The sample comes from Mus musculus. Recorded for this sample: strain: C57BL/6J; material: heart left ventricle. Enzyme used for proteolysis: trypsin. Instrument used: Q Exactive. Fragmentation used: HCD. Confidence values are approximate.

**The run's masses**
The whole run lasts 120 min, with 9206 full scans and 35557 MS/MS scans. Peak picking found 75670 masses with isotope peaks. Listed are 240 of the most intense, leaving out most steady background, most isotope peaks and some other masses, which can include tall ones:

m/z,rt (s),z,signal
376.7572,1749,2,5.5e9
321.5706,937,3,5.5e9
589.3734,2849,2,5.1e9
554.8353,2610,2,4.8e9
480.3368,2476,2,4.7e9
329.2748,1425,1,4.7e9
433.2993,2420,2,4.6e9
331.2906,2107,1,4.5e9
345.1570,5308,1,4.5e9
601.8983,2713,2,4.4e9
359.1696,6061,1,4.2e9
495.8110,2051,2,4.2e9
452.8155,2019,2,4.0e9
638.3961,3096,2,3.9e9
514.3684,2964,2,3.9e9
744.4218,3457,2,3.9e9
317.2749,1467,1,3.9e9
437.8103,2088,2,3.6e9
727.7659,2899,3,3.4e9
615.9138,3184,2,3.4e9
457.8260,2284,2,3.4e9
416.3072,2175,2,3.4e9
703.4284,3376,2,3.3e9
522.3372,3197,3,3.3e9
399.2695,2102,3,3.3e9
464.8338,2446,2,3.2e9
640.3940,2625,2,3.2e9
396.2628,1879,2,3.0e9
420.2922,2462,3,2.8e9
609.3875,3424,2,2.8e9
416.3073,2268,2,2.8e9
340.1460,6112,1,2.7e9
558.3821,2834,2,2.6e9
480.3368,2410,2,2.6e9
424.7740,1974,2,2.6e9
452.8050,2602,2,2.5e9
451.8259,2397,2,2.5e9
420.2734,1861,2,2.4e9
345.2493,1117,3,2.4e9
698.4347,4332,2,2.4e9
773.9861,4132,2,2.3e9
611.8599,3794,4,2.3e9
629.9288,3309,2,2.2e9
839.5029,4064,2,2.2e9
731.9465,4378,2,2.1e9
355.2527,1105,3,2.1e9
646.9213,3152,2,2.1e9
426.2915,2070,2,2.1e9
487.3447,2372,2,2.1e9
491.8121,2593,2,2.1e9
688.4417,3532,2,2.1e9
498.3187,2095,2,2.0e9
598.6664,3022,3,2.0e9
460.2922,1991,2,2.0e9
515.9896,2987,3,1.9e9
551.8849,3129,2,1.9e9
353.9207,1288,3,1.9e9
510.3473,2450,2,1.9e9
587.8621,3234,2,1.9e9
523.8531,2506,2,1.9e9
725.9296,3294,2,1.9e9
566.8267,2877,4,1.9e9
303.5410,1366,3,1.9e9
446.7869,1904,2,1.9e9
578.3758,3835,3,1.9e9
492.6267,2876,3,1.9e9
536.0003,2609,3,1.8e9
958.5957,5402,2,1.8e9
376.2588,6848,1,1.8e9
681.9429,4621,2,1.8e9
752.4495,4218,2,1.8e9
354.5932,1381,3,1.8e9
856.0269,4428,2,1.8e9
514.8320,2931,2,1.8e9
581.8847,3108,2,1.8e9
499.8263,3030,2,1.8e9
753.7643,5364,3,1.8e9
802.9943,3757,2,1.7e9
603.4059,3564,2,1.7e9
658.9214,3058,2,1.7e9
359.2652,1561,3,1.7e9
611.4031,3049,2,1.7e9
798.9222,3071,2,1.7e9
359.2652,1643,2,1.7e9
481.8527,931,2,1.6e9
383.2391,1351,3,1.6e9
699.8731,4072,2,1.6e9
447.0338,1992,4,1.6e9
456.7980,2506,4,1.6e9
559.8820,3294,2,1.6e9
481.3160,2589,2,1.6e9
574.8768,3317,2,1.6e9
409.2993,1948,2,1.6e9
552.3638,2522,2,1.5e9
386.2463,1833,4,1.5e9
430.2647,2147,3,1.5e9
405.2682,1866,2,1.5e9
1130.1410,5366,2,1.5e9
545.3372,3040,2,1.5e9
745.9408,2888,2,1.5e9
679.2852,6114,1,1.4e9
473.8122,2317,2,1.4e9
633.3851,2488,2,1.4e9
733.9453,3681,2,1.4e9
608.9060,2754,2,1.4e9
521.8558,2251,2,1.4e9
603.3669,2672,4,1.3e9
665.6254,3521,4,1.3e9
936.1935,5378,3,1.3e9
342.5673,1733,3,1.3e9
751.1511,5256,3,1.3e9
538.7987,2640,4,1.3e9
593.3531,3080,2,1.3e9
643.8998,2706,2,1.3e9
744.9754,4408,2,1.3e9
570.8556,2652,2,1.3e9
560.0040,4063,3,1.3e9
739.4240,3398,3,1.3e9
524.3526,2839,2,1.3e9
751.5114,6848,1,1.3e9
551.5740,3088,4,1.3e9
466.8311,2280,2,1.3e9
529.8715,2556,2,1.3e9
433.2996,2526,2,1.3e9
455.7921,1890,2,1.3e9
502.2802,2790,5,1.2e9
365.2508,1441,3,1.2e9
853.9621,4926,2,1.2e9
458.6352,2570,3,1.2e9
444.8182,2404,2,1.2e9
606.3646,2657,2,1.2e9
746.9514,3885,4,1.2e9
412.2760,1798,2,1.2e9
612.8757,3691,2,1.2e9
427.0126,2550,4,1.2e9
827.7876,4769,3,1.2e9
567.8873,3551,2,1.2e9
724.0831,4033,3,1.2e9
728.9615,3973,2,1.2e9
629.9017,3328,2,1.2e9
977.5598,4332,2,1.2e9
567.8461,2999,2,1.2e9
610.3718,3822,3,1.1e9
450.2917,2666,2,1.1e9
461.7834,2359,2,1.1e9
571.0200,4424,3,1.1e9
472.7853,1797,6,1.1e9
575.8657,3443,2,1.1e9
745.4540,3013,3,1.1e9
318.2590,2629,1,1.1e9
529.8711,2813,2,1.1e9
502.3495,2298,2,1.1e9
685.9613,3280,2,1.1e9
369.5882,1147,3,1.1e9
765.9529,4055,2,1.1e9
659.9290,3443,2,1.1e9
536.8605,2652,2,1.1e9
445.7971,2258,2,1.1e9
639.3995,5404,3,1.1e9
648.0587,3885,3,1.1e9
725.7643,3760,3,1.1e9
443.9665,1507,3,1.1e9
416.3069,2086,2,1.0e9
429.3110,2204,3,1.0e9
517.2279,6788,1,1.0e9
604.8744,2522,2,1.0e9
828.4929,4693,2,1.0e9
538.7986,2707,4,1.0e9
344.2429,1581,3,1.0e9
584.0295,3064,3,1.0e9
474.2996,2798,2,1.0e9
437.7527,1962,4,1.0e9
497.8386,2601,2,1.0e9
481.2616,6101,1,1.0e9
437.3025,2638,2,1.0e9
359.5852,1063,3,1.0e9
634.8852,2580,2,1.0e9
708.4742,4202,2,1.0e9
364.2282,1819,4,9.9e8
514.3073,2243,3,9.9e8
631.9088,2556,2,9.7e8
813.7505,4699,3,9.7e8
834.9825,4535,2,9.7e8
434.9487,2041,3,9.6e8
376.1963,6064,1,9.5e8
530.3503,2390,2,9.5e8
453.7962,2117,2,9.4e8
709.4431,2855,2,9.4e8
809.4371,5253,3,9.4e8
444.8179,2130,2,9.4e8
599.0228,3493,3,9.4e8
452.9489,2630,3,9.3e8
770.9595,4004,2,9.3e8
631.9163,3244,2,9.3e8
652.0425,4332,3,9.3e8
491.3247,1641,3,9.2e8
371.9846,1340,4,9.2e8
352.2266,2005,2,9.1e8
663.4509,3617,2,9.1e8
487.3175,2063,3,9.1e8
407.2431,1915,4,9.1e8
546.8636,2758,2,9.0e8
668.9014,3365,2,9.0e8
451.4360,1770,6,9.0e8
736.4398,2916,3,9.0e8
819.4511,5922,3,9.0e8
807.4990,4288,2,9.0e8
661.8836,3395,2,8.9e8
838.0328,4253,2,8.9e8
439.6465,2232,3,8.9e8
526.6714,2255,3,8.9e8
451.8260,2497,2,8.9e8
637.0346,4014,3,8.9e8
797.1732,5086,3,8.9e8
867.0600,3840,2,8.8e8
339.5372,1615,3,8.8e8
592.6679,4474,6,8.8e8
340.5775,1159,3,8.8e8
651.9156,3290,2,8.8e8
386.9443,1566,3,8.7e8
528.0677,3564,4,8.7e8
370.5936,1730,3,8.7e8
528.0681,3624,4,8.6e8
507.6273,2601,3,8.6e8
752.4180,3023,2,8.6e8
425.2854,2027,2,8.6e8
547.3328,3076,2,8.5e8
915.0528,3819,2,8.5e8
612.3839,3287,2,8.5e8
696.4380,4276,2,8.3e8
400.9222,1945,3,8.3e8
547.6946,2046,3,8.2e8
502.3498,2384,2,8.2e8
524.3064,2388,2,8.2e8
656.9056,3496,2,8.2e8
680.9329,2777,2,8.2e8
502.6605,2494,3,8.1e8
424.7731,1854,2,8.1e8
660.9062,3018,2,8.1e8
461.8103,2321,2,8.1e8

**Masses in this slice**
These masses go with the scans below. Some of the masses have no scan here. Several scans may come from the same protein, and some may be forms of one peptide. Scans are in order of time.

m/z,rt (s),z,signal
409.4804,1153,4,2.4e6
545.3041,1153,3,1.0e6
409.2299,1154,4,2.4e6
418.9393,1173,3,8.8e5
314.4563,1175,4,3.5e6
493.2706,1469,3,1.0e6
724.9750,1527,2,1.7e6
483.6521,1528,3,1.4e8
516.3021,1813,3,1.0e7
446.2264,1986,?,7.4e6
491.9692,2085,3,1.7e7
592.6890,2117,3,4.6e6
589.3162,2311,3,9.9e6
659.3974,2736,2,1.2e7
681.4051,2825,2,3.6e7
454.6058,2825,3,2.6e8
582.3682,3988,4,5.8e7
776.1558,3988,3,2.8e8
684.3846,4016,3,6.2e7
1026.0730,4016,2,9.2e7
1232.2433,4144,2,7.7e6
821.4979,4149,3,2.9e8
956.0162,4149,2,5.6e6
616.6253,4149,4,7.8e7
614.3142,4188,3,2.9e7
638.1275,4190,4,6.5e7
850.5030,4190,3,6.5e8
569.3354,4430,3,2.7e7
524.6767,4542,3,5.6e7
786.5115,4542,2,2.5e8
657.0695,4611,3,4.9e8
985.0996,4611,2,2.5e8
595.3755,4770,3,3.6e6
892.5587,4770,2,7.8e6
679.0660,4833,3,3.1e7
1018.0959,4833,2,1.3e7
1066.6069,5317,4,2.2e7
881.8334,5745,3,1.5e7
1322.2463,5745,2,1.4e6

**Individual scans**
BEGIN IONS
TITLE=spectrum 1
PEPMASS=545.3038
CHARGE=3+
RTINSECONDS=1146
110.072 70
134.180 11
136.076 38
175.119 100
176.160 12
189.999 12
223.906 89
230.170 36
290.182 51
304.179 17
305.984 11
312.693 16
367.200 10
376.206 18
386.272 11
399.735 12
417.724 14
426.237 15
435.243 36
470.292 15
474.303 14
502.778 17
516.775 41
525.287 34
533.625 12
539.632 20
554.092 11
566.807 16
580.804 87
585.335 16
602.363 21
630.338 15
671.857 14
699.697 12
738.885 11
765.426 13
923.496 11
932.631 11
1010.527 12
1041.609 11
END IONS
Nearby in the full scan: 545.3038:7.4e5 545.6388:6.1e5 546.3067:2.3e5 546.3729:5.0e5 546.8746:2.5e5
First choice: [+229.1629]-RTHSGTYQVTVR [very high, 99%]
Protein: Myosin-binding protein C, cardiac-type (Mybpc3, O70468)
Marked peaks:
m/z 110.072: Imm-H
m/z 136.076: Imm-Y
m/z 175.119: y1
m/z 230.170: tag ion
m/z 304.179: b3-NH3++
m/z 312.693: b3++
m/z 376.206: b5-NH3++
m/z 386.272: b1
m/z 426.237: b6-H2O++
m/z 435.243: b6++
m/z 470.292: b2-NH3
m/z 474.303: y4
m/z 516.775: b7++
m/z 539.632: precursor-NH3+++
m/z 580.804: b8++
m/z 585.335: y5-NH3
m/z 602.363: y5
m/z 630.338: b9++
m/z 671.857: b10-H2O++
m/z 765.426: y6
m/z 923.496: y8
m/z 1010.527: y9

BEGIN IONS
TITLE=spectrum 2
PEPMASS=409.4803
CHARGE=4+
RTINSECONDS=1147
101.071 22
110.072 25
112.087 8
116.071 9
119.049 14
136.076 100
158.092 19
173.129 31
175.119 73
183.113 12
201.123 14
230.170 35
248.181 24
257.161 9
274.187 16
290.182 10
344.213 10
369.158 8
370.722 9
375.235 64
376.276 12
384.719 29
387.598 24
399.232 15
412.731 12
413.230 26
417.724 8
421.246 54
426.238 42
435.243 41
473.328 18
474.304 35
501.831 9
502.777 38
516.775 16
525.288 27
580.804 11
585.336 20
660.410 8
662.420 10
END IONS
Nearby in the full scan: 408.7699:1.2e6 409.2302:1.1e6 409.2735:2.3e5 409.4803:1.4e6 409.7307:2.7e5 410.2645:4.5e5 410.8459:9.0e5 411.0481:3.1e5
First choice: [+229.1629]-RTHSGTYQVTVR picked at isotope +1 [very high, 99%]
Protein: Myosin-binding protein C, cardiac-type (Mybpc3, O70468)
Marked peaks:
m/z 101.071: Imm-Q
m/z 110.072: Imm-H
m/z 112.087: Imm-R-NH3
m/z 136.076: Imm-Y
m/z 158.092: y1-NH3
m/z 173.129: internal VT-CO
m/z 175.119: y1
m/z 183.113: internal VT-H2O
m/z 201.123: internal VT
m/z 230.170: tag ion
m/z 257.161: y2-NH3
m/z 274.187: y2
m/z 375.235: y3
m/z 384.719: b5++
m/z 426.238: b6-H2O++
m/z 435.243: b6++
m/z 474.304: y4
m/z 516.775: b7++
m/z 580.804: b8++
m/z 585.336: y5-NH3

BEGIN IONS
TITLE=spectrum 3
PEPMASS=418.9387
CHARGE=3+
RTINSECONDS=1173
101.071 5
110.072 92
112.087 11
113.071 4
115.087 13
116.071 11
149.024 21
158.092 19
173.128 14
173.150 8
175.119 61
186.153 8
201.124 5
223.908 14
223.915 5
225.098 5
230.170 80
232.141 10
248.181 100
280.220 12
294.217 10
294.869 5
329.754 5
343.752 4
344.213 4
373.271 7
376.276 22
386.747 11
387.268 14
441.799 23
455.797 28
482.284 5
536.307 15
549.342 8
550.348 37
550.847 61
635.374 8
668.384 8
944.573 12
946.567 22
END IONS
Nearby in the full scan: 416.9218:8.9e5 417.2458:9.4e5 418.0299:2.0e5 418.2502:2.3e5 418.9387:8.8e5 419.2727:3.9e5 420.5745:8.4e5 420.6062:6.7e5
First choice: [+229.1629]-K[+229.1629]VSHIGR [very high, 99%]
Protein: Myosin-binding protein C, cardiac-type (Mybpc3, O70468)
Marked peaks:
m/z 110.072: Imm-H
m/z 112.087: Imm-R-NH3
m/z 158.092: y1-NH3
m/z 175.119: y1
m/z 230.170: tag ion
m/z 232.141: y2
m/z 294.217: b1++
m/z 343.752: b2++
m/z 387.268: b3++
m/z 455.797: b4++
m/z 482.284: y4
m/z 668.384: y6

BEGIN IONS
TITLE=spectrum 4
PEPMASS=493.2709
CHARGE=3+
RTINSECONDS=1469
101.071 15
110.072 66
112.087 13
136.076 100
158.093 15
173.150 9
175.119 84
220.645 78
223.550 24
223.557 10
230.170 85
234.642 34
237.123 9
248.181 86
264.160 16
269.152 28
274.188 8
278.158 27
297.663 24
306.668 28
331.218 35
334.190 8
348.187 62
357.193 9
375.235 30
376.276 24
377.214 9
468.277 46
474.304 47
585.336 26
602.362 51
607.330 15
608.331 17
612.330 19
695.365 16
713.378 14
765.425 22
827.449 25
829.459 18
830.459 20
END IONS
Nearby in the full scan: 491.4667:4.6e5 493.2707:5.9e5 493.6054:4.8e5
Relative to scan 1, the neutral mass is about 156.10 Da lighter. The peaks in common include that scan's y1, y4, y5 and y6. Moved by the same mass, divided by the ion's charge: scan 1's b3++ to 234.642 (b2++ here), b6++ to 357.193 (b5++ here).
First choice: [+229.1629]-THSGTYQVTVR [very high, 99%]
Protein: Myosin-binding protein C, cardiac-type (Mybpc3, O70468)
Marked peaks:
m/z 101.071: Imm-Q
m/z 110.072: Imm-H
m/z 112.087: Imm-R-NH3
m/z 136.076: Imm-Y
m/z 158.093: y1-NH3
m/z 175.119: y1
m/z 230.170: tag ion
m/z 234.642: b2++
m/z 269.152: b3-H2O++
m/z 274.188: y2
m/z 278.158: b3++
m/z 297.663: b4-H2O++
m/z 306.668: b4++
m/z 331.218: b1
m/z 348.187: b5-H2O++
m/z 357.193: b5++
m/z 375.235: y3
m/z 468.277: b2
m/z 474.304: y4
m/z 585.336: y5-NH3
m/z 602.362: y5
m/z 612.330: b4
m/z 695.365: b5-H2O
m/z 713.378: b5
m/z 765.425: y6

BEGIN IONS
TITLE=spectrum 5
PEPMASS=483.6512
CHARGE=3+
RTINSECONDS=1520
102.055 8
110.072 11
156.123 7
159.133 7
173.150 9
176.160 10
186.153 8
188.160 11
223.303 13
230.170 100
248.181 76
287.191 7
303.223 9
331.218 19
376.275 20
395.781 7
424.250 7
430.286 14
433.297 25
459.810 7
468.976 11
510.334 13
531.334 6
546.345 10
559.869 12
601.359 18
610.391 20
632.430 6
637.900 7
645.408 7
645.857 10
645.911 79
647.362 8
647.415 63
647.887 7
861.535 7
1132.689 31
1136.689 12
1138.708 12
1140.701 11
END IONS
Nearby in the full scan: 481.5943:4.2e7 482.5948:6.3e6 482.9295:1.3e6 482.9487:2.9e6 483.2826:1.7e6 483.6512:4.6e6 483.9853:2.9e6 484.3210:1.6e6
First choice: [+229.1629]-TVTQGK[+229.1629]K[+229.1629] [high, 90%]
Protein: Myosin-binding protein C, cardiac-type (Mybpc3, O70468)
Marked peaks:
m/z 230.170: tag ion
m/z 303.223: a1
m/z 331.218: b1
m/z 376.275: y1
m/z 395.781: y3++
m/z 430.286: b2
m/z 459.810: y4++
m/z 510.334: y5++
m/z 531.334: b3
m/z 559.869: y6++

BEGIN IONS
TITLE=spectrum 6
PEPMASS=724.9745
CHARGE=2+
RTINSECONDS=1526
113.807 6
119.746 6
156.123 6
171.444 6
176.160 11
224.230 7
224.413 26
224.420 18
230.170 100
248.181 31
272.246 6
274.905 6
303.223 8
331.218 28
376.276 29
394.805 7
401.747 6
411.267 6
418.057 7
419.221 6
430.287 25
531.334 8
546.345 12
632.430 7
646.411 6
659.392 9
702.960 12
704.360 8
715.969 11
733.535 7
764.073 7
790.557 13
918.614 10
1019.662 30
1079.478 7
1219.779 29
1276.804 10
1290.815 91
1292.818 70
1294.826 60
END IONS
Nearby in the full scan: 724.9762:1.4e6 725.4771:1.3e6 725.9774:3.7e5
The same neutral mass as scan 5, at another charge and at about the same time. The peaks in common include scan 5's b1, b2, b3 and y1.
First choice: [+229.1629]-TVTQGK[+229.1629]K[+229.1629] [very high, 99%]
Protein: Myosin-binding protein C, cardiac-type (Mybpc3, O70468)
Marked peaks:
m/z 230.170: tag ion
m/z 303.223: a1
m/z 331.218: b1
m/z 376.276: y1
m/z 430.287: b2
m/z 531.334: b3
m/z 659.392: b4
m/z 715.969: precursor-H2O++
m/z 733.535: y2
m/z 790.557: y3
m/z 918.614: y4
m/z 1019.662: y5

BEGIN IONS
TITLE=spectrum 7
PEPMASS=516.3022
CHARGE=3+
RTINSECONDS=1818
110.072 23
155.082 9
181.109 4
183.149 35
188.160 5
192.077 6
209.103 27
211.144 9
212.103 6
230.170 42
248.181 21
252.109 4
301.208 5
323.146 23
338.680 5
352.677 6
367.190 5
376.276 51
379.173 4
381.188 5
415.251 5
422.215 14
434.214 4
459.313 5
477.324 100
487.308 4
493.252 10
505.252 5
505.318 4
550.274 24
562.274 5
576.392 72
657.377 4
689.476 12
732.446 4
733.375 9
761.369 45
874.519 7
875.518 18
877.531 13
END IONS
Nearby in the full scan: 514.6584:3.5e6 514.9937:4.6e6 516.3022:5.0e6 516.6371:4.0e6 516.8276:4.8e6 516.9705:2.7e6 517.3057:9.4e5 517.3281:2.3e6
First choice: AHNVAGPGGPIVTK[+229.1629] [very high, 99%]
Protein: Myosin-binding protein C, cardiac-type (Mybpc3, O70468)
Marked peaks:
m/z 110.072: Imm-H
m/z 155.082: internal GP
m/z 181.109: a2
m/z 183.149: internal PI-CO
m/z 209.103: b2
m/z 211.144: internal PI
m/z 212.103: internal GPG
m/z 230.170: tag ion
m/z 252.109: internal HN
m/z 323.146: b3
m/z 352.677: b8++
m/z 376.276: y1
m/z 381.188: b9++
m/z 422.215: b4
m/z 459.313: y2-H2O
m/z 477.324: y2
m/z 493.252: b5
m/z 550.274: b6
m/z 576.392: y3
m/z 689.476: y4
m/z 733.375: a9
m/z 761.369: b9

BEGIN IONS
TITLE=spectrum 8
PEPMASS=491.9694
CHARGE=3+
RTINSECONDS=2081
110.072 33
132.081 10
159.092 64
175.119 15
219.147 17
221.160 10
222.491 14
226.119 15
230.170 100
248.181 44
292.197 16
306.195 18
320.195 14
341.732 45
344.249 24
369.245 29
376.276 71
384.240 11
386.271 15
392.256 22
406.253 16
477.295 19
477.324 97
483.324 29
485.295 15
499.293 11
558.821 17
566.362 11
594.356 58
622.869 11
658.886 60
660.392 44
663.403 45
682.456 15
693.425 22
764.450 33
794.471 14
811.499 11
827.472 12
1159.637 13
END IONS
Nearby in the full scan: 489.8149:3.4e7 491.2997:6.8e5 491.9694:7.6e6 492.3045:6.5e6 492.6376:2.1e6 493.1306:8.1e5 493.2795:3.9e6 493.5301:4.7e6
First choice: [+229.1629]-RPQVTWTK[+229.1629] [very high, 99%]
Protein: Myosin-binding protein C, cardiac-type (Mybpc3, O70468)
Marked peaks:
m/z 159.092: Imm-W
m/z 226.119: internal PQ
m/z 230.170: tag ion
m/z 306.195: b3++
m/z 376.276: y1
m/z 386.271: b1
m/z 406.253: b5++
m/z 477.324: y2
m/z 483.324: b2
m/z 499.293: b6++
m/z 594.356: b3-NH3
m/z 663.403: y3
m/z 693.425: b4-NH3
m/z 764.450: y4
m/z 794.471: b5-NH3
m/z 811.499: b5

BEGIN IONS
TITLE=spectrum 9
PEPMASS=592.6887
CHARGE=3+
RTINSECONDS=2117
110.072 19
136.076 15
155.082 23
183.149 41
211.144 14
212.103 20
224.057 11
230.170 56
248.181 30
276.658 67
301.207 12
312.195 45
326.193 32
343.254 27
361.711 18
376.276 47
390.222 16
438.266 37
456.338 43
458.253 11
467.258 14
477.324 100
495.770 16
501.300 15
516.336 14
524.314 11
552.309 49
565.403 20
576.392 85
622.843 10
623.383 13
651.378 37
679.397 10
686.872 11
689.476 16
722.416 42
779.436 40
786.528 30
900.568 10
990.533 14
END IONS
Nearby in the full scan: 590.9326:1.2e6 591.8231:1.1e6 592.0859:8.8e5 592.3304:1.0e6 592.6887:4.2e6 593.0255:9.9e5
Relative to scan 7, the neutral mass is about 229.16 Da heavier. Recurring here: scan 7's y1, y2, y3 and y4. Moved by the same mass: that scan's b2 to 438.266, b3 to 552.309, b4 to 651.378, b5 to 722.416, b6 to 779.436.
First choice: [+229.1629]-AHNVAGPGGPIVTK[+229.1629] [very high, 99%]
Protein: Myosin-binding protein C, cardiac-type (Mybpc3, O70468)
Marked peaks:
m/z 110.072: Imm-H
m/z 155.082: internal GP
m/z 183.149: internal PI-CO
m/z 211.144: internal PI
m/z 212.103: internal GPG
m/z 230.170: tag ion
m/z 276.658: b3++
m/z 301.207: b1
m/z 326.193: b4++
m/z 361.711: b5++
m/z 376.276: y1
m/z 390.222: b6++
m/z 438.266: b2
m/z 458.253: b8-H2O++
m/z 467.258: b8++
m/z 477.324: y2
m/z 495.770: b9++
m/z 524.314: a3
m/z 552.309: b3
m/z 576.392: y3
m/z 623.383: a4
m/z 651.378: b4
m/z 689.476: y4
m/z 722.416: b5
m/z 779.436: b6
m/z 786.528: y5
m/z 900.568: y7
m/z 990.533: b9

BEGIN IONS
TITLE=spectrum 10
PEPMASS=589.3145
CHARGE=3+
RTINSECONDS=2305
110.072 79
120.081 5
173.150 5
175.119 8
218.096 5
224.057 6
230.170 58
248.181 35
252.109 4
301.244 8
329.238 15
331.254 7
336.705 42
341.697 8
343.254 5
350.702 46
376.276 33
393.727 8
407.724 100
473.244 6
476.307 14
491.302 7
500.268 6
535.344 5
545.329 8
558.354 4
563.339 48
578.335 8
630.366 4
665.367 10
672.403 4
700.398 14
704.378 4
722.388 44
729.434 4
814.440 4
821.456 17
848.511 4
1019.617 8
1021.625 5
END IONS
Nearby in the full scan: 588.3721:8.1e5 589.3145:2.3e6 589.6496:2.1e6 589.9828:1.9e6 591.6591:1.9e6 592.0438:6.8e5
First choice: [+229.1629]-VFSHNMVGSSDK[+229.1629] [very high, 99%]
Protein: Myosin-binding protein C, cardiac-type (Mybpc3, O70468)
Marked peaks:
m/z 110.072: Imm-H
m/z 120.081: Imm-F
m/z 230.170: tag ion
m/z 252.109: internal HN
m/z 301.244: a1
m/z 329.238: b1
m/z 341.697: b4-H2O++
m/z 350.702: b4++
m/z 376.276: y1
m/z 407.724: b5++
m/z 473.244: b6++
m/z 476.307: b2
m/z 491.302: y2
m/z 535.344: a3
m/z 545.329: b3-H2O
m/z 563.339: b3
m/z 578.335: y3
m/z 665.367: y4
m/z 672.403: a4
m/z 700.398: b4
m/z 704.378: y5-H2O
m/z 722.388: y5
m/z 814.440: b5
m/z 821.456: y6

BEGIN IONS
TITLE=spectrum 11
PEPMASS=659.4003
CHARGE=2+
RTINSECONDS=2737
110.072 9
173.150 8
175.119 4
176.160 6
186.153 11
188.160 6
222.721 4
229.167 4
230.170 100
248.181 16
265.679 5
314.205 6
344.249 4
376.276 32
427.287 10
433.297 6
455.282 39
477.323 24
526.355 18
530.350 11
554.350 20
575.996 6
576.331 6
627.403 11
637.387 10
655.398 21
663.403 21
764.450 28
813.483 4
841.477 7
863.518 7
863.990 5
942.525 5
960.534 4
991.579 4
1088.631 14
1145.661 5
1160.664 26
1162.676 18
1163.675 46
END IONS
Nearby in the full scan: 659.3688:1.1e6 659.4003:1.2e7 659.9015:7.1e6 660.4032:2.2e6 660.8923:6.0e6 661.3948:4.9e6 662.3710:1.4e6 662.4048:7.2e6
Relative to scan 8, this peptide measures about 156.10 Da lighter. The peaks in common include scan 8's y1, y2, y3 and y4. Shifted by that mass: that scan's b5 to 655.398 (b4 here).
First choice: [+229.1629]-PQVTWTK[+229.1629] [very high, 99%]
Protein: Myosin-binding protein C, cardiac-type (Mybpc3, O70468)
Marked peaks:
m/z 230.170: tag ion
m/z 376.276: y1
m/z 427.287: a2
m/z 455.282: b2
m/z 477.323: y2
m/z 526.355: a3
m/z 554.350: b3
m/z 627.403: a4
m/z 637.387: b4-H2O
m/z 655.398: b4
m/z 663.403: y3
m/z 764.450: y4
m/z 813.483: a5
m/z 841.477: b5
m/z 863.518: y5
m/z 942.525: b6
m/z 991.579: y6

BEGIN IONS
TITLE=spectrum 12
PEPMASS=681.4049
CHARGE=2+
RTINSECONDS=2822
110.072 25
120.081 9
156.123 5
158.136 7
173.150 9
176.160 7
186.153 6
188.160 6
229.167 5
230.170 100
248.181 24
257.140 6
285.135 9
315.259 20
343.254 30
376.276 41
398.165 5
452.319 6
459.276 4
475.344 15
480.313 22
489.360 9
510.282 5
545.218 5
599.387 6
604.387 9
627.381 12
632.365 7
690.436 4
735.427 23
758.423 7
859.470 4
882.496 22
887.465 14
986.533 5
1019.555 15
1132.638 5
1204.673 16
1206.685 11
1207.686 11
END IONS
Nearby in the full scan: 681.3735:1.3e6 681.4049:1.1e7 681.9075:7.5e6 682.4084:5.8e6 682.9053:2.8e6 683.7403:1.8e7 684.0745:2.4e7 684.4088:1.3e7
First choice: [+229.1629]-LHFMEVK[+229.1629] [very high, 99%]
Protein: Myosin-binding protein C, cardiac-type (Mybpc3, O70468)
Marked peaks:
m/z 110.072: Imm-H
m/z 120.081: Imm-F
m/z 230.170: tag ion
m/z 257.140: internal HF-CO
m/z 285.135: internal HF
m/z 315.259: a1
m/z 343.254: b1
m/z 376.276: y1
m/z 452.319: a2
m/z 475.344: y2
m/z 480.313: b2
m/z 510.282: y6++
m/z 545.218: internal HFME
m/z 599.387: a3
m/z 604.387: y3
m/z 627.381: b3
m/z 735.427: y4
m/z 758.423: b4
m/z 859.470: a5
m/z 882.496: y5
m/z 887.465: b5
m/z 986.533: b6
m/z 1019.555: y6

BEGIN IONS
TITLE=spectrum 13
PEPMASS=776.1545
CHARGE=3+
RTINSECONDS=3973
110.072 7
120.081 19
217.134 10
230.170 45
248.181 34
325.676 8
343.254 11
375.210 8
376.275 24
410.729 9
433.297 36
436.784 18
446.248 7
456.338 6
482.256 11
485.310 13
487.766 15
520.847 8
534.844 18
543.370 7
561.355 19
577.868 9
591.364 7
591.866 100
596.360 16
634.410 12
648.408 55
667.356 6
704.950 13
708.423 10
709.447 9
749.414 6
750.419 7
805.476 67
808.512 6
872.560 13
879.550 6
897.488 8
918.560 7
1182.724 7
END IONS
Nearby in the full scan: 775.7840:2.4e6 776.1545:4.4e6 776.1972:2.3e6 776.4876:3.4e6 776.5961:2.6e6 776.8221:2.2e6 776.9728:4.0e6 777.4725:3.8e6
First choice: [+229.1629]-K[+229.1629]VGEPVNLLIPFQGK[+229.1629] [very high, 99%]
Protein: Myosin-binding protein C, cardiac-type (Mybpc3, O70468)
Marked peaks:
m/z 120.081: Imm-F
m/z 230.170: tag ion
m/z 376.275: y1
m/z 433.297: y2
m/z 436.784: b4++
m/z 485.310: b5++
m/z 534.844: b6++
m/z 561.355: y3
m/z 591.866: b7++
m/z 648.408: b8++
m/z 704.950: b9++
m/z 708.423: y4
m/z 805.476: y5
m/z 872.560: b4
m/z 918.560: y6
m/z 1182.724: b7

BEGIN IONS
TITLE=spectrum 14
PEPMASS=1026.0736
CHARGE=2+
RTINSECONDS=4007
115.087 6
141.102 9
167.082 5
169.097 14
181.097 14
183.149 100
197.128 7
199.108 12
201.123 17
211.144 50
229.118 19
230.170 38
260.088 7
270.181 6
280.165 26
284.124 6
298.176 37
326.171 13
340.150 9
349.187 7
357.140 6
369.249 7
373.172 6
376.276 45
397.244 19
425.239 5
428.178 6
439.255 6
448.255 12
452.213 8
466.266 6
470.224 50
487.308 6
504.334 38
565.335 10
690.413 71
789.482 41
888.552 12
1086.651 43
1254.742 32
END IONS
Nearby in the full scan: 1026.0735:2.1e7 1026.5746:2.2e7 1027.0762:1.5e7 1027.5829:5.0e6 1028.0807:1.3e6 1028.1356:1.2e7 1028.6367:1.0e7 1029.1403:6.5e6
First choice: LDVPISGDPAPTVVWQK[+229.1629] [very high, 98%]
Protein: Myosin-binding protein C, cardiac-type (Mybpc3, O70468)
Marked peaks:
m/z 201.123: a2
m/z 229.118: b2
m/z 230.170: tag ion
m/z 260.088: internal SGD
m/z 280.165: internal PIS-H2O
m/z 284.124: internal DPA
m/z 298.176: internal PIS
m/z 357.140: internal SGDP
m/z 373.172: internal ISGD
m/z 376.276: y1
m/z 397.244: a4
m/z 425.239: b4
m/z 466.266: internal PAPTV
m/z 470.224: internal PISGD
m/z 487.308: y2-NH3
m/z 504.334: y2
m/z 565.335: internal PAPTVV
m/z 690.413: y3
m/z 789.482: y4
m/z 888.552: y5
m/z 1086.651: y7
m/z 1254.742: y9

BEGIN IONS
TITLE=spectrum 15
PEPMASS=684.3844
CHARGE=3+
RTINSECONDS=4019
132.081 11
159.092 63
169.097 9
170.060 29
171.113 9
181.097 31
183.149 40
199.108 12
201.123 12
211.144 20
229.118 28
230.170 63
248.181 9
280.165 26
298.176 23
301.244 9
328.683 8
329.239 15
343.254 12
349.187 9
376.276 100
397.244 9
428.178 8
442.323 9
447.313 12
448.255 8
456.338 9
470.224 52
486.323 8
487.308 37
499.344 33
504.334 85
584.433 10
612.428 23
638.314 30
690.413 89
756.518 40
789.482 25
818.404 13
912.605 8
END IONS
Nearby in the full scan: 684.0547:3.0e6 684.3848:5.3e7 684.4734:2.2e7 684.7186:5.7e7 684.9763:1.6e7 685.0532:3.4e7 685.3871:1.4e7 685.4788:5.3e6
Same neutral mass as scan 14, in a different charge state and at about the same time. Shared peaks include that scan's b2, y1, y2, y3 and y4.
First choice: LDVPISGDPAPTVVWQK[+229.1629] [high, 90%]
Protein: Myosin-binding protein C, cardiac-type (Mybpc3, O70468)
Marked peaks:
m/z 159.092: Imm-W
m/z 169.097: internal PA
m/z 171.113: internal PT-CO
m/z 181.097: internal PT-H2O
m/z 183.149: internal PI-CO
m/z 199.108: internal PT
m/z 201.123: a2
m/z 211.144: internal PI
m/z 229.118: b2
m/z 230.170: tag ion
m/z 280.165: internal PIS-H2O
m/z 298.176: internal PIS
m/z 376.276: y1
m/z 397.244: internal VPIS
m/z 470.224: internal PISGD
m/z 486.323: y2-H2O
m/z 487.308: y2-NH3
m/z 504.334: y2
m/z 690.413: y3
m/z 789.482: y4

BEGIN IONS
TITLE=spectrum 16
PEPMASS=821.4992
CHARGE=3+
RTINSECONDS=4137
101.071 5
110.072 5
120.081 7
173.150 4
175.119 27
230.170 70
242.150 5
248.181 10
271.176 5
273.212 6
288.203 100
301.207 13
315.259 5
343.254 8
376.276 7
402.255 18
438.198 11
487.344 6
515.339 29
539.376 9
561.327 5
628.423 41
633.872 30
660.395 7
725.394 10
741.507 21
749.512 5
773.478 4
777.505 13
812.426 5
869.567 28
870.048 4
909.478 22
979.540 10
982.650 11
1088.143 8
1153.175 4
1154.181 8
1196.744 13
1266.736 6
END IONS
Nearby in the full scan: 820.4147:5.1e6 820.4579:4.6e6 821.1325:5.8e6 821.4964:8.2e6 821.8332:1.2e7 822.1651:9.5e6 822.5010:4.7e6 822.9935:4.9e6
First choice: [+229.1629]-ATLILQIVDK[+229.1629]PSPPQDIR [very high, 99%]
Protein: Myosin-binding protein C, cardiac-type (Mybpc3, O70468)
Marked peaks:
m/z 101.071: Imm-Q
m/z 175.119: y1
m/z 230.170: tag ion
m/z 242.150: internal LQ
m/z 271.176: y2-NH3
m/z 273.212: a1
m/z 288.203: y2
m/z 301.207: b1
m/z 402.255: b2
m/z 438.198: internal PPQD
m/z 487.344: a3
m/z 515.339: b3
m/z 628.423: b4
m/z 633.872: y9++
m/z 725.394: y6
m/z 741.507: b5
m/z 777.505: b10++
m/z 812.426: y7
m/z 869.567: b6
m/z 909.478: y8
m/z 982.650: b7
m/z 1088.143: b16++
m/z 1196.744: b9
m/z 1266.736: y9

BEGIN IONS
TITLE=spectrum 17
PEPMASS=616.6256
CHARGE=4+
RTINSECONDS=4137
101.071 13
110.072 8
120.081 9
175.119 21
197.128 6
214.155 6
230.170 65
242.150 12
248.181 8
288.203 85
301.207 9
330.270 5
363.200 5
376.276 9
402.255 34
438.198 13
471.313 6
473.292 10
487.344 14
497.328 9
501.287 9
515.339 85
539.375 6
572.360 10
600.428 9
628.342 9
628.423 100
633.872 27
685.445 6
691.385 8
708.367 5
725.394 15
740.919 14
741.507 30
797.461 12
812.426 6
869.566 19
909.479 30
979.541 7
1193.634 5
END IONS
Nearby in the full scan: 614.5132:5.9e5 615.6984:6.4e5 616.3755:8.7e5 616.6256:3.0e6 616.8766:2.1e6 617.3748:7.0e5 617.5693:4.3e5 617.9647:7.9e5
First choice: [+229.1629]-ATLILQIVDK[+229.1629]PSPPQDIR picked at isotope +1 [very high, 99%]
Protein: Myosin-binding protein C, cardiac-type (Mybpc3, O70468)
Marked peaks:
m/z 101.071: Imm-Q
m/z 175.119: y1
m/z 214.155: internal LQ-CO
m/z 230.170: tag ion
m/z 242.150: internal LQ
m/z 288.203: y2
m/z 301.207: b1
m/z 363.200: y6++
m/z 402.255: b2
m/z 438.198: internal PPQD
m/z 473.292: internal DK[+229.1629]
m/z 487.344: a3
m/z 497.328: b3-H2O
m/z 515.339: b3
m/z 572.360: internal VDK[+229.1629]
m/z 600.428: a4
m/z 628.342: y5
m/z 628.423: b4
m/z 633.872: y9++
m/z 685.445: internal IVDK[+229.1629]
m/z 691.385: y10++
m/z 708.367: y6-NH3
m/z 725.394: y6
m/z 740.919: y11++
m/z 741.507: b5
m/z 797.461: y12++
m/z 812.426: y7
m/z 869.566: b6
m/z 909.479: y8

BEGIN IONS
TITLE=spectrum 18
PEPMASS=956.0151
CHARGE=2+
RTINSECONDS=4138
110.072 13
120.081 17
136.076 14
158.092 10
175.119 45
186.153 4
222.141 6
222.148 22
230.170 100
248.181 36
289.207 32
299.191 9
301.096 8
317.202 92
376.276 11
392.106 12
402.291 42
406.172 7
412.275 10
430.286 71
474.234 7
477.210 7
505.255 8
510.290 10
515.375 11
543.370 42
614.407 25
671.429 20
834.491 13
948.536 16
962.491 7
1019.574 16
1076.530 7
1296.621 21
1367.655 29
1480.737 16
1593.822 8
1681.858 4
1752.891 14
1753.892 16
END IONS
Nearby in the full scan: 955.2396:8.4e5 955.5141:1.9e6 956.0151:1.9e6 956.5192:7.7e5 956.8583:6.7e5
First choice: [+229.1629]-SIIAGYNAILC[+57.0215]C[+57.0215]AVR picked at isotope +1 [very high, 99%]
Protein: Myosin-binding protein C, cardiac-type (Mybpc3, O70468)
Marked peaks:
m/z 136.076: Imm-Y
m/z 158.092: y1-NH3
m/z 175.119: y1
m/z 230.170: tag ion
m/z 289.207: a1
m/z 317.202: b1
m/z 392.106: internal C[+57.0215]C[+57.0215]A
m/z 402.291: a2
m/z 406.172: internal AGYN
m/z 412.275: b2-H2O
m/z 430.286: b2
m/z 505.255: y4
m/z 515.375: a3
m/z 543.370: b3
m/z 614.407: b4
m/z 671.429: b5
m/z 834.491: b6
m/z 948.536: b7
m/z 962.491: y8
m/z 1019.574: b8
m/z 1076.530: y9
m/z 1296.621: y11
m/z 1367.655: y12
m/z 1480.737: y13
m/z 1593.822: y14

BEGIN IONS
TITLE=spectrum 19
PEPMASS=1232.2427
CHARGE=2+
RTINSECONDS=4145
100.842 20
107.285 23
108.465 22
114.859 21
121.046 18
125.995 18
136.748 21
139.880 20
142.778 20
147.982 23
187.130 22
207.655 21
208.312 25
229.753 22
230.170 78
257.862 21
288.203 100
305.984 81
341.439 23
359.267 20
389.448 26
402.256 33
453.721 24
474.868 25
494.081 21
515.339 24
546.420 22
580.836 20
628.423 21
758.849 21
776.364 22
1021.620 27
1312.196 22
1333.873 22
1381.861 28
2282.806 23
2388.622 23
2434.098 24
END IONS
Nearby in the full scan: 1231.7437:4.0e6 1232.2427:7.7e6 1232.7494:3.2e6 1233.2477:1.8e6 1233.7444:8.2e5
First choice: [+229.1629]-ATLILQIVDK[+229.1629]PSPPQDIR picked at isotope +1 [low, 60%]
Protein: Myosin-binding protein C, cardiac-type (Mybpc3, O70468), if the peptide is right
Marked peaks:
m/z 230.170: tag ion
m/z 288.203: y2
m/z 402.256: b2
m/z 515.339: b3
m/z 628.423: b4
m/z 1021.620: b15-H2O++

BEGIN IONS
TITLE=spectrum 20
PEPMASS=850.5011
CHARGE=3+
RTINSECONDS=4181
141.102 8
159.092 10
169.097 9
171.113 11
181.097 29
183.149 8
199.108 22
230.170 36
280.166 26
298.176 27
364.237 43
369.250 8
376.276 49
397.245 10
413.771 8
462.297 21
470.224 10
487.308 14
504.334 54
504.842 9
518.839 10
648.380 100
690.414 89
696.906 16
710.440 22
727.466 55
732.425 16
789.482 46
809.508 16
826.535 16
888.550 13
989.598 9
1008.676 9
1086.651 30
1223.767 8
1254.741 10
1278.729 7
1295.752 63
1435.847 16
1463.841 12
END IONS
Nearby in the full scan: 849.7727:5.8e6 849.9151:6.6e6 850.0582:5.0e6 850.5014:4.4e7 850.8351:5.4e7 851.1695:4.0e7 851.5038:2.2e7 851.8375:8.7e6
Relative to scan 14, the neutral mass is about 498.35 Da heavier. Shared peaks include that scan's y1, y2, y3, y4, y5, y7 and y9. Shifted by that mass: that scan's b2 to 727.466 (b4 here).
First choice: [+229.1629]-LRLDVPISGDPAPTVVWQK[+229.1629] [very high, 99%]
Protein: Myosin-binding protein C, cardiac-type (Mybpc3, O70468)
Marked peaks:
m/z 141.102: internal PA-CO
m/z 159.092: Imm-W
m/z 169.097: internal PA
m/z 171.113: internal PT-CO
m/z 181.097: internal PT-H2O
m/z 199.108: internal PT
m/z 230.170: tag ion
m/z 280.166: internal PIS-H2O
m/z 298.176: internal PIS
m/z 364.237: b4++
m/z 376.276: y1
m/z 397.245: internal VPIS
m/z 413.771: b5++
m/z 462.297: b6++
m/z 470.224: internal PISGD
m/z 487.308: y2-NH3
m/z 504.334: y2
m/z 518.839: b7++
m/z 648.380: b10++
m/z 690.414: y3
m/z 696.906: b11++
m/z 710.440: b4-NH3
m/z 727.466: b4
m/z 732.425: b12++
m/z 789.482: y4
m/z 809.508: b5-NH3
m/z 826.535: b5
m/z 888.550: y5
m/z 989.598: y6
m/z 1086.651: y7
m/z 1254.741: y9
m/z 1278.729: b10-NH3
m/z 1295.752: b10
m/z 1435.847: a12
m/z 1463.841: b12

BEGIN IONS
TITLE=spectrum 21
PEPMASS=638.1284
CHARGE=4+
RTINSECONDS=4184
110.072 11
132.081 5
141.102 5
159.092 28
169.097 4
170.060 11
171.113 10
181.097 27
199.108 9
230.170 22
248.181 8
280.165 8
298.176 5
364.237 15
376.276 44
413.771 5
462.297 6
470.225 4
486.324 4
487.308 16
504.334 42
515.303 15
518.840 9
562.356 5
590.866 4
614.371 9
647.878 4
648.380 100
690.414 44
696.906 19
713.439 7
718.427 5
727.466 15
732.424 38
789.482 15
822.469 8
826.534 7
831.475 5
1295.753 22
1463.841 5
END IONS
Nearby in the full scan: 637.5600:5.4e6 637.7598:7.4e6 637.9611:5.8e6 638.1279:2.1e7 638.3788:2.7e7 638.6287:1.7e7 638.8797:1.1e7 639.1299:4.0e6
Same neutral mass as scan 20, at another charge and at about the same time. Shared peaks include that scan's b10++, b11++, b12, b12++, y1, y2, y3 and y4.
First choice: [+229.1629]-LRLDVPISGDPAPTVVWQK[+229.1629] [very high, 99%]
Protein: Myosin-binding protein C, cardiac-type (Mybpc3, O70468)
Marked peaks:
m/z 141.102: internal PA-CO
m/z 159.092: Imm-W
m/z 169.097: internal PA
m/z 171.113: internal PT-CO
m/z 181.097: internal PT-H2O
m/z 199.108: internal PT
m/z 230.170: tag ion
m/z 280.165: internal PIS-H2O
m/z 298.176: internal PIS
m/z 364.237: b4++
m/z 376.276: y1
m/z 413.771: b5++
m/z 462.297: b6++
m/z 470.225: internal PISGD
m/z 486.324: y2-H2O
m/z 487.308: y2-NH3
m/z 504.334: y2
m/z 518.840: b7++
m/z 562.356: b8++
m/z 590.866: b9++
m/z 648.380: b10++
m/z 690.414: y3
m/z 696.906: b11++
m/z 727.466: b4
m/z 732.424: b12++
m/z 789.482: y4
m/z 822.469: b14-H2O++
m/z 826.534: b5
m/z 831.475: b14++
m/z 1295.753: b10
m/z 1463.841: b12

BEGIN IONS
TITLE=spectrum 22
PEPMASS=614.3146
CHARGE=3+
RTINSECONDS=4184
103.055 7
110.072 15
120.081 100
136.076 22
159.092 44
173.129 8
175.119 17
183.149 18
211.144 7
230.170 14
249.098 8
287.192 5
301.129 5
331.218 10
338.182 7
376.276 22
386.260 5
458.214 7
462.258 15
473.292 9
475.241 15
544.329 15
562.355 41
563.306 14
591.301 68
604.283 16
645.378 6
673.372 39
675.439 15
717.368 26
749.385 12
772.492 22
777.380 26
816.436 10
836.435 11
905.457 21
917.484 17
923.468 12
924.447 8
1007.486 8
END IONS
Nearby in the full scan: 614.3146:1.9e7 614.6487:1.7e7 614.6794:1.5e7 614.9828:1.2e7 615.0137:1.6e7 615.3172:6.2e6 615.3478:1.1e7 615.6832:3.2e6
First choice: [+229.1629]-TMEWFTVLEHYR [very high, 99%]
Protein: Myosin-binding protein C, cardiac-type (Mybpc3, O70468)
Marked peaks:
m/z 110.072: Imm-H
m/z 120.081: Imm-F
m/z 136.076: Imm-Y
m/z 159.092: Imm-W
m/z 175.119: y1
m/z 230.170: tag ion
m/z 301.129: internal HY
m/z 331.218: b1
m/z 338.182: y2
m/z 458.214: y3-NH3
m/z 462.258: b2
m/z 475.241: y3
m/z 563.306: a3
m/z 591.301: b3
m/z 604.283: y4
m/z 717.368: y5
m/z 749.385: a4
m/z 777.380: b4
m/z 816.436: y6
m/z 917.484: y7
m/z 924.447: b5
m/z 1007.486: b6-H2O
Probably mixed in: [+229.1629]-GVSAEYSFPLWK[+229.1629], charge 3, m/z 614.68; its peaks: y1 376.276, b2 386.260, b3 473.292, b4 544.329, y2 562.355, b5 673.372, y3 675.439, y4 772.492, b6 836.435, b7 923.468

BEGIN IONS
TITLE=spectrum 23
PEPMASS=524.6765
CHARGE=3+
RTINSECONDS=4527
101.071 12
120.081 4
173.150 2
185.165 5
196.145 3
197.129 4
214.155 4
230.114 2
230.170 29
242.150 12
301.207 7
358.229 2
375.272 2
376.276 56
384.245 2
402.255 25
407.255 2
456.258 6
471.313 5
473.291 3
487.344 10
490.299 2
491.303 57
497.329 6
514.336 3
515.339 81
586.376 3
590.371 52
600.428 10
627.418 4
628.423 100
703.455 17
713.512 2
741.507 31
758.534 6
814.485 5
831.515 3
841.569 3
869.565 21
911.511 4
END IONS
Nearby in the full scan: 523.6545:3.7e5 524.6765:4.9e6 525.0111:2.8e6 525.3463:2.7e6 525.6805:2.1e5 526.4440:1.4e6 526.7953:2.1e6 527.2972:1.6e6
Against scan 16, this peptide measures about 890.47 Da lighter. Recurring here: scan 16's b1, b2, b3, b4, b5 and b6. Moved by the same mass: scan 16's y9 to 376.276 (y1 here).
First choice: [+229.1629]-ATLILQIVDK[+229.1629] [very high, 99%]
Protein: Myosin-binding protein C, cardiac-type (Mybpc3, O70468)
Marked peaks:
m/z 101.071: Imm-Q
m/z 214.155: internal LQ-CO
m/z 230.170: tag ion
m/z 242.150: internal LQ
m/z 301.207: b1
m/z 376.276: y1
m/z 384.245: b2-H2O
m/z 402.255: b2
m/z 407.255: y5-H2O++
m/z 473.291: y2-H2O
m/z 487.344: a3
m/z 491.303: y2
m/z 497.329: b3-H2O
m/z 515.339: b3
m/z 590.371: y3
m/z 600.428: a4
m/z 628.423: b4
m/z 703.455: y4
m/z 713.512: a5
m/z 741.507: b5
m/z 814.485: y5-NH3
m/z 831.515: y5
m/z 841.569: a6
m/z 869.565: b6

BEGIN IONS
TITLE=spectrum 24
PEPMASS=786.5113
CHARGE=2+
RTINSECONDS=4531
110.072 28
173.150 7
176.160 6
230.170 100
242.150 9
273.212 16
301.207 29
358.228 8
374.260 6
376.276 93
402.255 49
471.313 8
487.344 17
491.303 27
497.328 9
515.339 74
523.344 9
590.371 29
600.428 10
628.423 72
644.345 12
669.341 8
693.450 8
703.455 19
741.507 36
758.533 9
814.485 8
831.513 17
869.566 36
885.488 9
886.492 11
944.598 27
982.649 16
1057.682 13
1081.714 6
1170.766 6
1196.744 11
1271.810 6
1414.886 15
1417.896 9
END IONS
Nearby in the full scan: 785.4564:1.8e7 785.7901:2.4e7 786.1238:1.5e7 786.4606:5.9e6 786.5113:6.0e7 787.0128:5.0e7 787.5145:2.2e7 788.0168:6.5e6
Same neutral mass as scan 23, at another charge and at about the same time. Recurring here: scan 23's b4, b5, b6, y1, y2, y3, y4 and y5.
First choice: [+229.1629]-ATLILQIVDK[+229.1629] [very high, 99%]
Protein: Myosin-binding protein C, cardiac-type (Mybpc3, O70468)
Marked peaks:
m/z 230.170: tag ion
m/z 242.150: internal LQ
m/z 273.212: a1
m/z 301.207: b1
m/z 374.260: a2
m/z 376.276: y1
m/z 402.255: b2
m/z 487.344: a3
m/z 491.303: y2
m/z 497.328: b3-H2O
m/z 515.339: b3
m/z 590.371: y3
m/z 600.428: a4
m/z 628.423: b4
m/z 703.455: y4
m/z 741.507: b5
m/z 814.485: y5-NH3
m/z 831.513: y5
m/z 869.566: b6
m/z 944.598: y6
m/z 982.649: b7
m/z 1057.682: y7
m/z 1081.714: b8
m/z 1170.766: y8
m/z 1196.744: b9
m/z 1271.810: y9

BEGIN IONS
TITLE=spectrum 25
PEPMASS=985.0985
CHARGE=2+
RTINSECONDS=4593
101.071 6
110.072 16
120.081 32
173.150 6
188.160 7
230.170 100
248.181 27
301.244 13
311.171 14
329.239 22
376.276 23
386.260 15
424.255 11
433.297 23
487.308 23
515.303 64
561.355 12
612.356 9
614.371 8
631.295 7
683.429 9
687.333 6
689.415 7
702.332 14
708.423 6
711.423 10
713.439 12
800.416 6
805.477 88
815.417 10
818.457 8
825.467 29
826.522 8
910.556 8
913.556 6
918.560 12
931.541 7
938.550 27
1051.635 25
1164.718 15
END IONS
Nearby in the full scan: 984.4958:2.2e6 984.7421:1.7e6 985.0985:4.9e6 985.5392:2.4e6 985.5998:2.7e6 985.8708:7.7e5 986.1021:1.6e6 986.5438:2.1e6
Against scan 13, the neutral mass is about 357.26 Da lighter. The peaks in common include scan 13's y1, y2, y3, y4, y5 and y6. Moved by the same mass: scan 13's b4 to 515.303 (b3 here), b7 to 825.467 (b6 here).
First choice: [+229.1629]-VGEPVNLLIPFQGK[+229.1629] [very high, 99%]
Protein: Myosin-binding protein C, cardiac-type (Mybpc3, O70468)
Marked peaks:
m/z 101.071: Imm-Q
m/z 120.081: Imm-F
m/z 230.170: tag ion
m/z 301.244: a1
m/z 311.171: internal PVN
m/z 329.239: b1
m/z 376.276: y1
m/z 386.260: b2
m/z 424.255: internal PVNL
m/z 433.297: y2
m/z 487.308: a3
m/z 515.303: b3
m/z 561.355: y3
m/z 612.356: b4
m/z 683.429: a5
m/z 708.423: y4
m/z 711.423: b5
m/z 805.477: y5
m/z 825.467: b6
m/z 910.556: a7
m/z 918.560: y6
m/z 938.550: b7
m/z 1051.635: b8
m/z 1164.718: b9

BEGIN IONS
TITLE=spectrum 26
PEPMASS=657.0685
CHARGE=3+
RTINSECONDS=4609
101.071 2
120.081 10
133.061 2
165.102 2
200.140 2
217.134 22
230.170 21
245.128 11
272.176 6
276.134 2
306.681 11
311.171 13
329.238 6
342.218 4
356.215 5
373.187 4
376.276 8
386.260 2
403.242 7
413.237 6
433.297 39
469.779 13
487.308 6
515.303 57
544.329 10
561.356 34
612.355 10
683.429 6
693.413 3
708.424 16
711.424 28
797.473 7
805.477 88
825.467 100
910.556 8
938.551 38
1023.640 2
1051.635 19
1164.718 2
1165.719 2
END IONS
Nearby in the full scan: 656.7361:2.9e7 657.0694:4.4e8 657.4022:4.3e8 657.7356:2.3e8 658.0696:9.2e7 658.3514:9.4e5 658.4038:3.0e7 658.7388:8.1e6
Same neutral mass as scan 25, in a different charge state and at about the same time. Recurring here: that scan's b7, b8, b9, y1, y2, y3, y4 and y5.
First choice: [+229.1629]-VGEPVNLLIPFQGK[+229.1629] [very high, 99%]
Protein: Myosin-binding protein C, cardiac-type (Mybpc3, O70468)
Marked peaks:
m/z 101.071: Imm-Q
m/z 120.081: Imm-F
m/z 217.134: internal PF-CO
m/z 230.170: tag ion
m/z 245.128: internal PF
m/z 276.134: internal FQ
m/z 311.171: internal PVN
m/z 329.238: b1
m/z 373.187: internal PFQ
m/z 376.276: y1
m/z 386.260: b2
m/z 403.242: y5++
m/z 433.297: y2
m/z 487.308: a3
m/z 515.303: b3
m/z 544.329: y3-NH3
m/z 561.356: y3
m/z 612.355: b4
m/z 683.429: a5
m/z 693.413: b5-H2O
m/z 708.424: y4
m/z 711.424: b5
m/z 797.473: a6
m/z 805.477: y5
m/z 825.467: b6
m/z 910.556: a7
m/z 938.551: b7
m/z 1023.640: a8
m/z 1051.635: b8
m/z 1164.718: b9
m/z 1165.719: b9 iso1

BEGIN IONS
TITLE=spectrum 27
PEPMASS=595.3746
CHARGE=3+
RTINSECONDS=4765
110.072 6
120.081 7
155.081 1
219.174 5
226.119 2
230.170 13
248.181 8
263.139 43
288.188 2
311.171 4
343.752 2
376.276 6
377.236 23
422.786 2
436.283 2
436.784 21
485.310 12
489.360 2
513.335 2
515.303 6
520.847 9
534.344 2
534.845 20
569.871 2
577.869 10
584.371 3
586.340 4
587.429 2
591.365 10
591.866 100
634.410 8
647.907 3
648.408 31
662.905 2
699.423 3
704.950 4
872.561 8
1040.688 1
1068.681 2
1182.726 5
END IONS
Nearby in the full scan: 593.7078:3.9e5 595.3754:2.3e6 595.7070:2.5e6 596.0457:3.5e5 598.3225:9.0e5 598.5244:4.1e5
Compared with scan 13, the neutral mass is about 542.34 Da lighter. Recurring here: scan 13's b4, b4++, b5++, b6++, b7, b7++, b8++ and b9++. Shifted by that mass: scan 13's y5 to 263.139 (y2 here).
First choice: [+229.1629]-K[+229.1629]VGEPVNLLIPF [very high, 99%]
Protein: Myosin-binding protein C, cardiac-type (Mybpc3, O70468)
Marked peaks:
m/z 120.081: Imm-F
m/z 230.170: tag ion
m/z 263.139: y2
m/z 311.171: internal PVN
m/z 343.752: b2++
m/z 436.784: b4++
m/z 485.310: b5++
m/z 534.845: b6++
m/z 587.429: b1
m/z 591.866: b7++
m/z 648.408: b8++
m/z 704.950: b9++
m/z 872.561: b4
m/z 1040.688: a6
m/z 1068.681: b6
m/z 1182.726: b7

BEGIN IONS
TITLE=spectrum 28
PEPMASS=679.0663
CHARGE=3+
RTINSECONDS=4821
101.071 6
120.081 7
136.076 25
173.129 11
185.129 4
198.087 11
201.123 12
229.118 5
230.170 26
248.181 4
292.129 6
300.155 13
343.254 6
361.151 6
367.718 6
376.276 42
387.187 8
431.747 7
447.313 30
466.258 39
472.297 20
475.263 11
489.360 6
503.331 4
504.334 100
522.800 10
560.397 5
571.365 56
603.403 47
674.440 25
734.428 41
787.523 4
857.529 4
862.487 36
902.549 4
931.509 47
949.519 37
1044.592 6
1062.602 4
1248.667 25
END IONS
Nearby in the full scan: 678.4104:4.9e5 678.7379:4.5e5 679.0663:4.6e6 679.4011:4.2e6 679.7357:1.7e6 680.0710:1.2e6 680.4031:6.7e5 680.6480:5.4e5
First choice: [+229.1629]-LEVYQSIADLAVGAK[+229.1629] [very high, 99%]
Protein: Myosin-binding protein C, cardiac-type (Mybpc3, O70468)
Marked peaks:
m/z 101.071: Imm-Q
m/z 136.076: Imm-Y
m/z 173.129: internal SI-CO
m/z 185.129: internal IA
m/z 201.123: internal SI
m/z 229.118: internal EV
m/z 230.170: tag ion
m/z 292.129: internal YQ
m/z 300.155: internal IAD
m/z 343.254: b1
m/z 376.276: y1
m/z 387.187: internal SIAD
m/z 447.313: y2
m/z 472.297: b2
m/z 504.334: y3
m/z 571.365: b3
m/z 603.403: y4
m/z 674.440: y5
m/z 734.428: b4
m/z 787.523: y6
m/z 862.487: b5
m/z 902.549: y7
m/z 931.509: b6-H2O
m/z 949.519: b6
m/z 1044.592: b7-H2O
m/z 1062.602: b7
m/z 1248.667: b9

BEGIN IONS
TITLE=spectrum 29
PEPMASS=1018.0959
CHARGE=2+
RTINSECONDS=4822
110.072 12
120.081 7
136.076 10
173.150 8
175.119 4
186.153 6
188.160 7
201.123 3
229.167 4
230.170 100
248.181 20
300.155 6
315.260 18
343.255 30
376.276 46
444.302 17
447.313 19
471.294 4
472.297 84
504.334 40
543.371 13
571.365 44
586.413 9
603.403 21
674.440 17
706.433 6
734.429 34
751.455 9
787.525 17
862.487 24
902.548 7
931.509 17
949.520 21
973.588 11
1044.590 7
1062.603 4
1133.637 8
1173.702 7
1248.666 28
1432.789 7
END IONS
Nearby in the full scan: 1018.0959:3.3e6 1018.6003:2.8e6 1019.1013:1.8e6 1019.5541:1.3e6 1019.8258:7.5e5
The same neutral mass as scan 28, in a different charge state and at about the same time. Shared peaks include scan 28's b9, y1, y2, y3, y4, y5, y6 and y7.
First choice: [+229.1629]-LEVYQSIADLAVGAK[+229.1629] [very high, 99%]
Protein: Myosin-binding protein C, cardiac-type (Mybpc3, O70468)
Marked peaks:
m/z 136.076: Imm-Y
m/z 201.123: internal SI
m/z 230.170: tag ion
m/z 300.155: internal IAD
m/z 315.260: a1
m/z 343.255: b1
m/z 376.276: y1
m/z 444.302: a2
m/z 447.313: y2
m/z 472.297: b2
m/z 504.334: y3
m/z 543.371: a3
m/z 571.365: b3
m/z 603.403: y4
m/z 674.440: y5
m/z 706.433: a4
m/z 734.429: b4
m/z 787.525: y6
m/z 862.487: b5
m/z 902.548: y7
m/z 931.509: b6-H2O
m/z 949.520: b6
m/z 973.588: y8
m/z 1044.590: b7-H2O
m/z 1062.603: b7
m/z 1133.637: b8
m/z 1173.702: y10
m/z 1248.666: b9
m/z 1432.789: b11

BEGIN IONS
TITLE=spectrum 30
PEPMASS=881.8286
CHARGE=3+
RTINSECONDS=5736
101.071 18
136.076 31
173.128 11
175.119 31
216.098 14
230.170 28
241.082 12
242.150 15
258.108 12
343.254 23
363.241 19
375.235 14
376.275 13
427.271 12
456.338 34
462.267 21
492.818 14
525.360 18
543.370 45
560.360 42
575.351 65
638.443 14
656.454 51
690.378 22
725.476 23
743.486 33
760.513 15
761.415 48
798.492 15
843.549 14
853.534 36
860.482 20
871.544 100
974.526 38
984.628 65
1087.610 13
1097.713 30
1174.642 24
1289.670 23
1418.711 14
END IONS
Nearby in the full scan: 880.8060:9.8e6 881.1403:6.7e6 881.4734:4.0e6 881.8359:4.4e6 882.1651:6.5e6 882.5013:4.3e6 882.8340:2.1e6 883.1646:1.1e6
First choice: [+229.1629]-IISLSQLLQEDSLNVADLSSLR [very high, 99%]
Protein: Proteasome activator complex subunit 2 (Psme2, P97372)
Marked peaks:
m/z 101.071: Imm-Q
m/z 175.119: y1
m/z 216.098: internal SQ
m/z 230.170: tag ion
m/z 242.150: internal QL
m/z 258.108: internal QE
m/z 343.254: b1
m/z 375.235: y3
m/z 456.338: b2
m/z 462.267: y4
m/z 525.360: b3-H2O
m/z 543.370: b3
m/z 575.351: y5
m/z 638.443: b4-H2O
m/z 656.454: b4
m/z 690.378: y6
m/z 725.476: b5-H2O
m/z 743.486: b5
m/z 761.415: y7
m/z 843.549: a6
m/z 853.534: b6-H2O
m/z 860.482: y8
m/z 871.544: b6
m/z 974.526: y9
m/z 984.628: b7
m/z 1087.610: y10
m/z 1097.713: b8
m/z 1174.642: y11
m/z 1289.670: y12
m/z 1418.711: y13

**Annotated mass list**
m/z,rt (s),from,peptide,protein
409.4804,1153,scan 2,[+229.1629]-RTHSGTYQVTVR picked at isotope +1,Mybpc3
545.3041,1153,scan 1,[+229.1629]-RTHSGTYQVTVR,Mybpc3
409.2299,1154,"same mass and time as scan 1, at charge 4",[+229.1629]-RTHSGTYQVTVR,Mybpc3
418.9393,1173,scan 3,[+229.1629]-K[+229.1629]VSHIGR,Mybpc3
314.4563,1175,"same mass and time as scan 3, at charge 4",[+229.1629]-K[+229.1629]VSHIGR,Mybpc3
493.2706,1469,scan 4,[+229.1629]-THSGTYQVTVR,Mybpc3
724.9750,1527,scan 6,[+229.1629]-TVTQGK[+229.1629]K[+229.1629],Mybpc3
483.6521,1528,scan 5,[+229.1629]-TVTQGK[+229.1629]K[+229.1629],Mybpc3
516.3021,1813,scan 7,AHNVAGPGGPIVTK[+229.1629],Mybpc3
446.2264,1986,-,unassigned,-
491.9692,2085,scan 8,[+229.1629]-RPQVTWTK[+229.1629],Mybpc3
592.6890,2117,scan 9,[+229.1629]-AHNVAGPGGPIVTK[+229.1629],Mybpc3
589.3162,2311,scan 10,[+229.1629]-VFSHNMVGSSDK[+229.1629],Mybpc3
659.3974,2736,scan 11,[+229.1629]-PQVTWTK[+229.1629],Mybpc3
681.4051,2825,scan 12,[+229.1629]-LHFMEVK[+229.1629],Mybpc3
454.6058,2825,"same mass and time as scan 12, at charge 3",[+229.1629]-LHFMEVK[+229.1629],Mybpc3
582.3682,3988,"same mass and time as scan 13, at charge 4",[+229.1629]-K[+229.1629]VGEPVNLLIPFQGK[+229.1629],Mybpc3
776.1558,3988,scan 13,[+229.1629]-K[+229.1629]VGEPVNLLIPFQGK[+229.1629],Mybpc3
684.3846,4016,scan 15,LDVPISGDPAPTVVWQK[+229.1629],Mybpc3
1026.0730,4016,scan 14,LDVPISGDPAPTVVWQK[+229.1629],Mybpc3
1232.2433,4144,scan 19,[+229.1629]-ATLILQIVDK[+229.1629]PSPPQDIR picked at isotope +1 (uncertain),"Mybpc3, if the peptide is right"
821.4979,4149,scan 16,[+229.1629]-ATLILQIVDK[+229.1629]PSPPQDIR,Mybpc3
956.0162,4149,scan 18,[+229.1629]-SIIAGYNAILC[+57.0215]C[+57.0215]AVR picked at isotope +1,Mybpc3
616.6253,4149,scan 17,[+229.1629]-ATLILQIVDK[+229.1629]PSPPQDIR picked at isotope +1,Mybpc3
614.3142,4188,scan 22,[+229.1629]-TMEWFTVLEHYR,Mybpc3
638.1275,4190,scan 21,[+229.1629]-LRLDVPISGDPAPTVVWQK[+229.1629],Mybpc3
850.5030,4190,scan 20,[+229.1629]-LRLDVPISGDPAPTVVWQK[+229.1629],Mybpc3
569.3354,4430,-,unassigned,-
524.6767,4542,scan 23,[+229.1629]-ATLILQIVDK[+229.1629],Mybpc3
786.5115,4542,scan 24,[+229.1629]-ATLILQIVDK[+229.1629],Mybpc3
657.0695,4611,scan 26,[+229.1629]-VGEPVNLLIPFQGK[+229.1629],Mybpc3
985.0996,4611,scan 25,[+229.1629]-VGEPVNLLIPFQGK[+229.1629],Mybpc3
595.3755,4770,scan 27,[+229.1629]-K[+229.1629]VGEPVNLLIPF,Mybpc3
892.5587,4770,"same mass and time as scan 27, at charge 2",[+229.1629]-K[+229.1629]VGEPVNLLIPF,Mybpc3
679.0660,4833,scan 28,[+229.1629]-LEVYQSIADLAVGAK[+229.1629],Mybpc3
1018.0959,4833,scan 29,[+229.1629]-LEVYQSIADLAVGAK[+229.1629],Mybpc3
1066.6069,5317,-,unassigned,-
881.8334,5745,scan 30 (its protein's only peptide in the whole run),[+229.1629]-IISLSQLLQEDSLNVADLSSLR,Psme2 (rests on one peptide)
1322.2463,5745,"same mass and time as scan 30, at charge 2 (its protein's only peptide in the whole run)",[+229.1629]-IISLSQLLQEDSLNVADLSSLR,Psme2 (rests on one peptide)

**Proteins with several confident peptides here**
- Scans 1, 2, 3, 4, 5, 6, 7, 8, 9, 10, 11, 12, 13, 14, 15, 16, 17, 18, 20, 21, 22, 23, 24, 25, 26, 27, 28 and 29: 19 peptides of Myosin-binding protein C, cardiac-type (Mybpc3, O70468). These scans cover residues 541-555, 587-593, 625-631, 663-688, 942-955, 982-996, 998-1005, 1033-1044, 1052-1069, 1105-1116, 1135-1146 and 1187-1201 of its 1270 residues. Scan 19 may belong here too.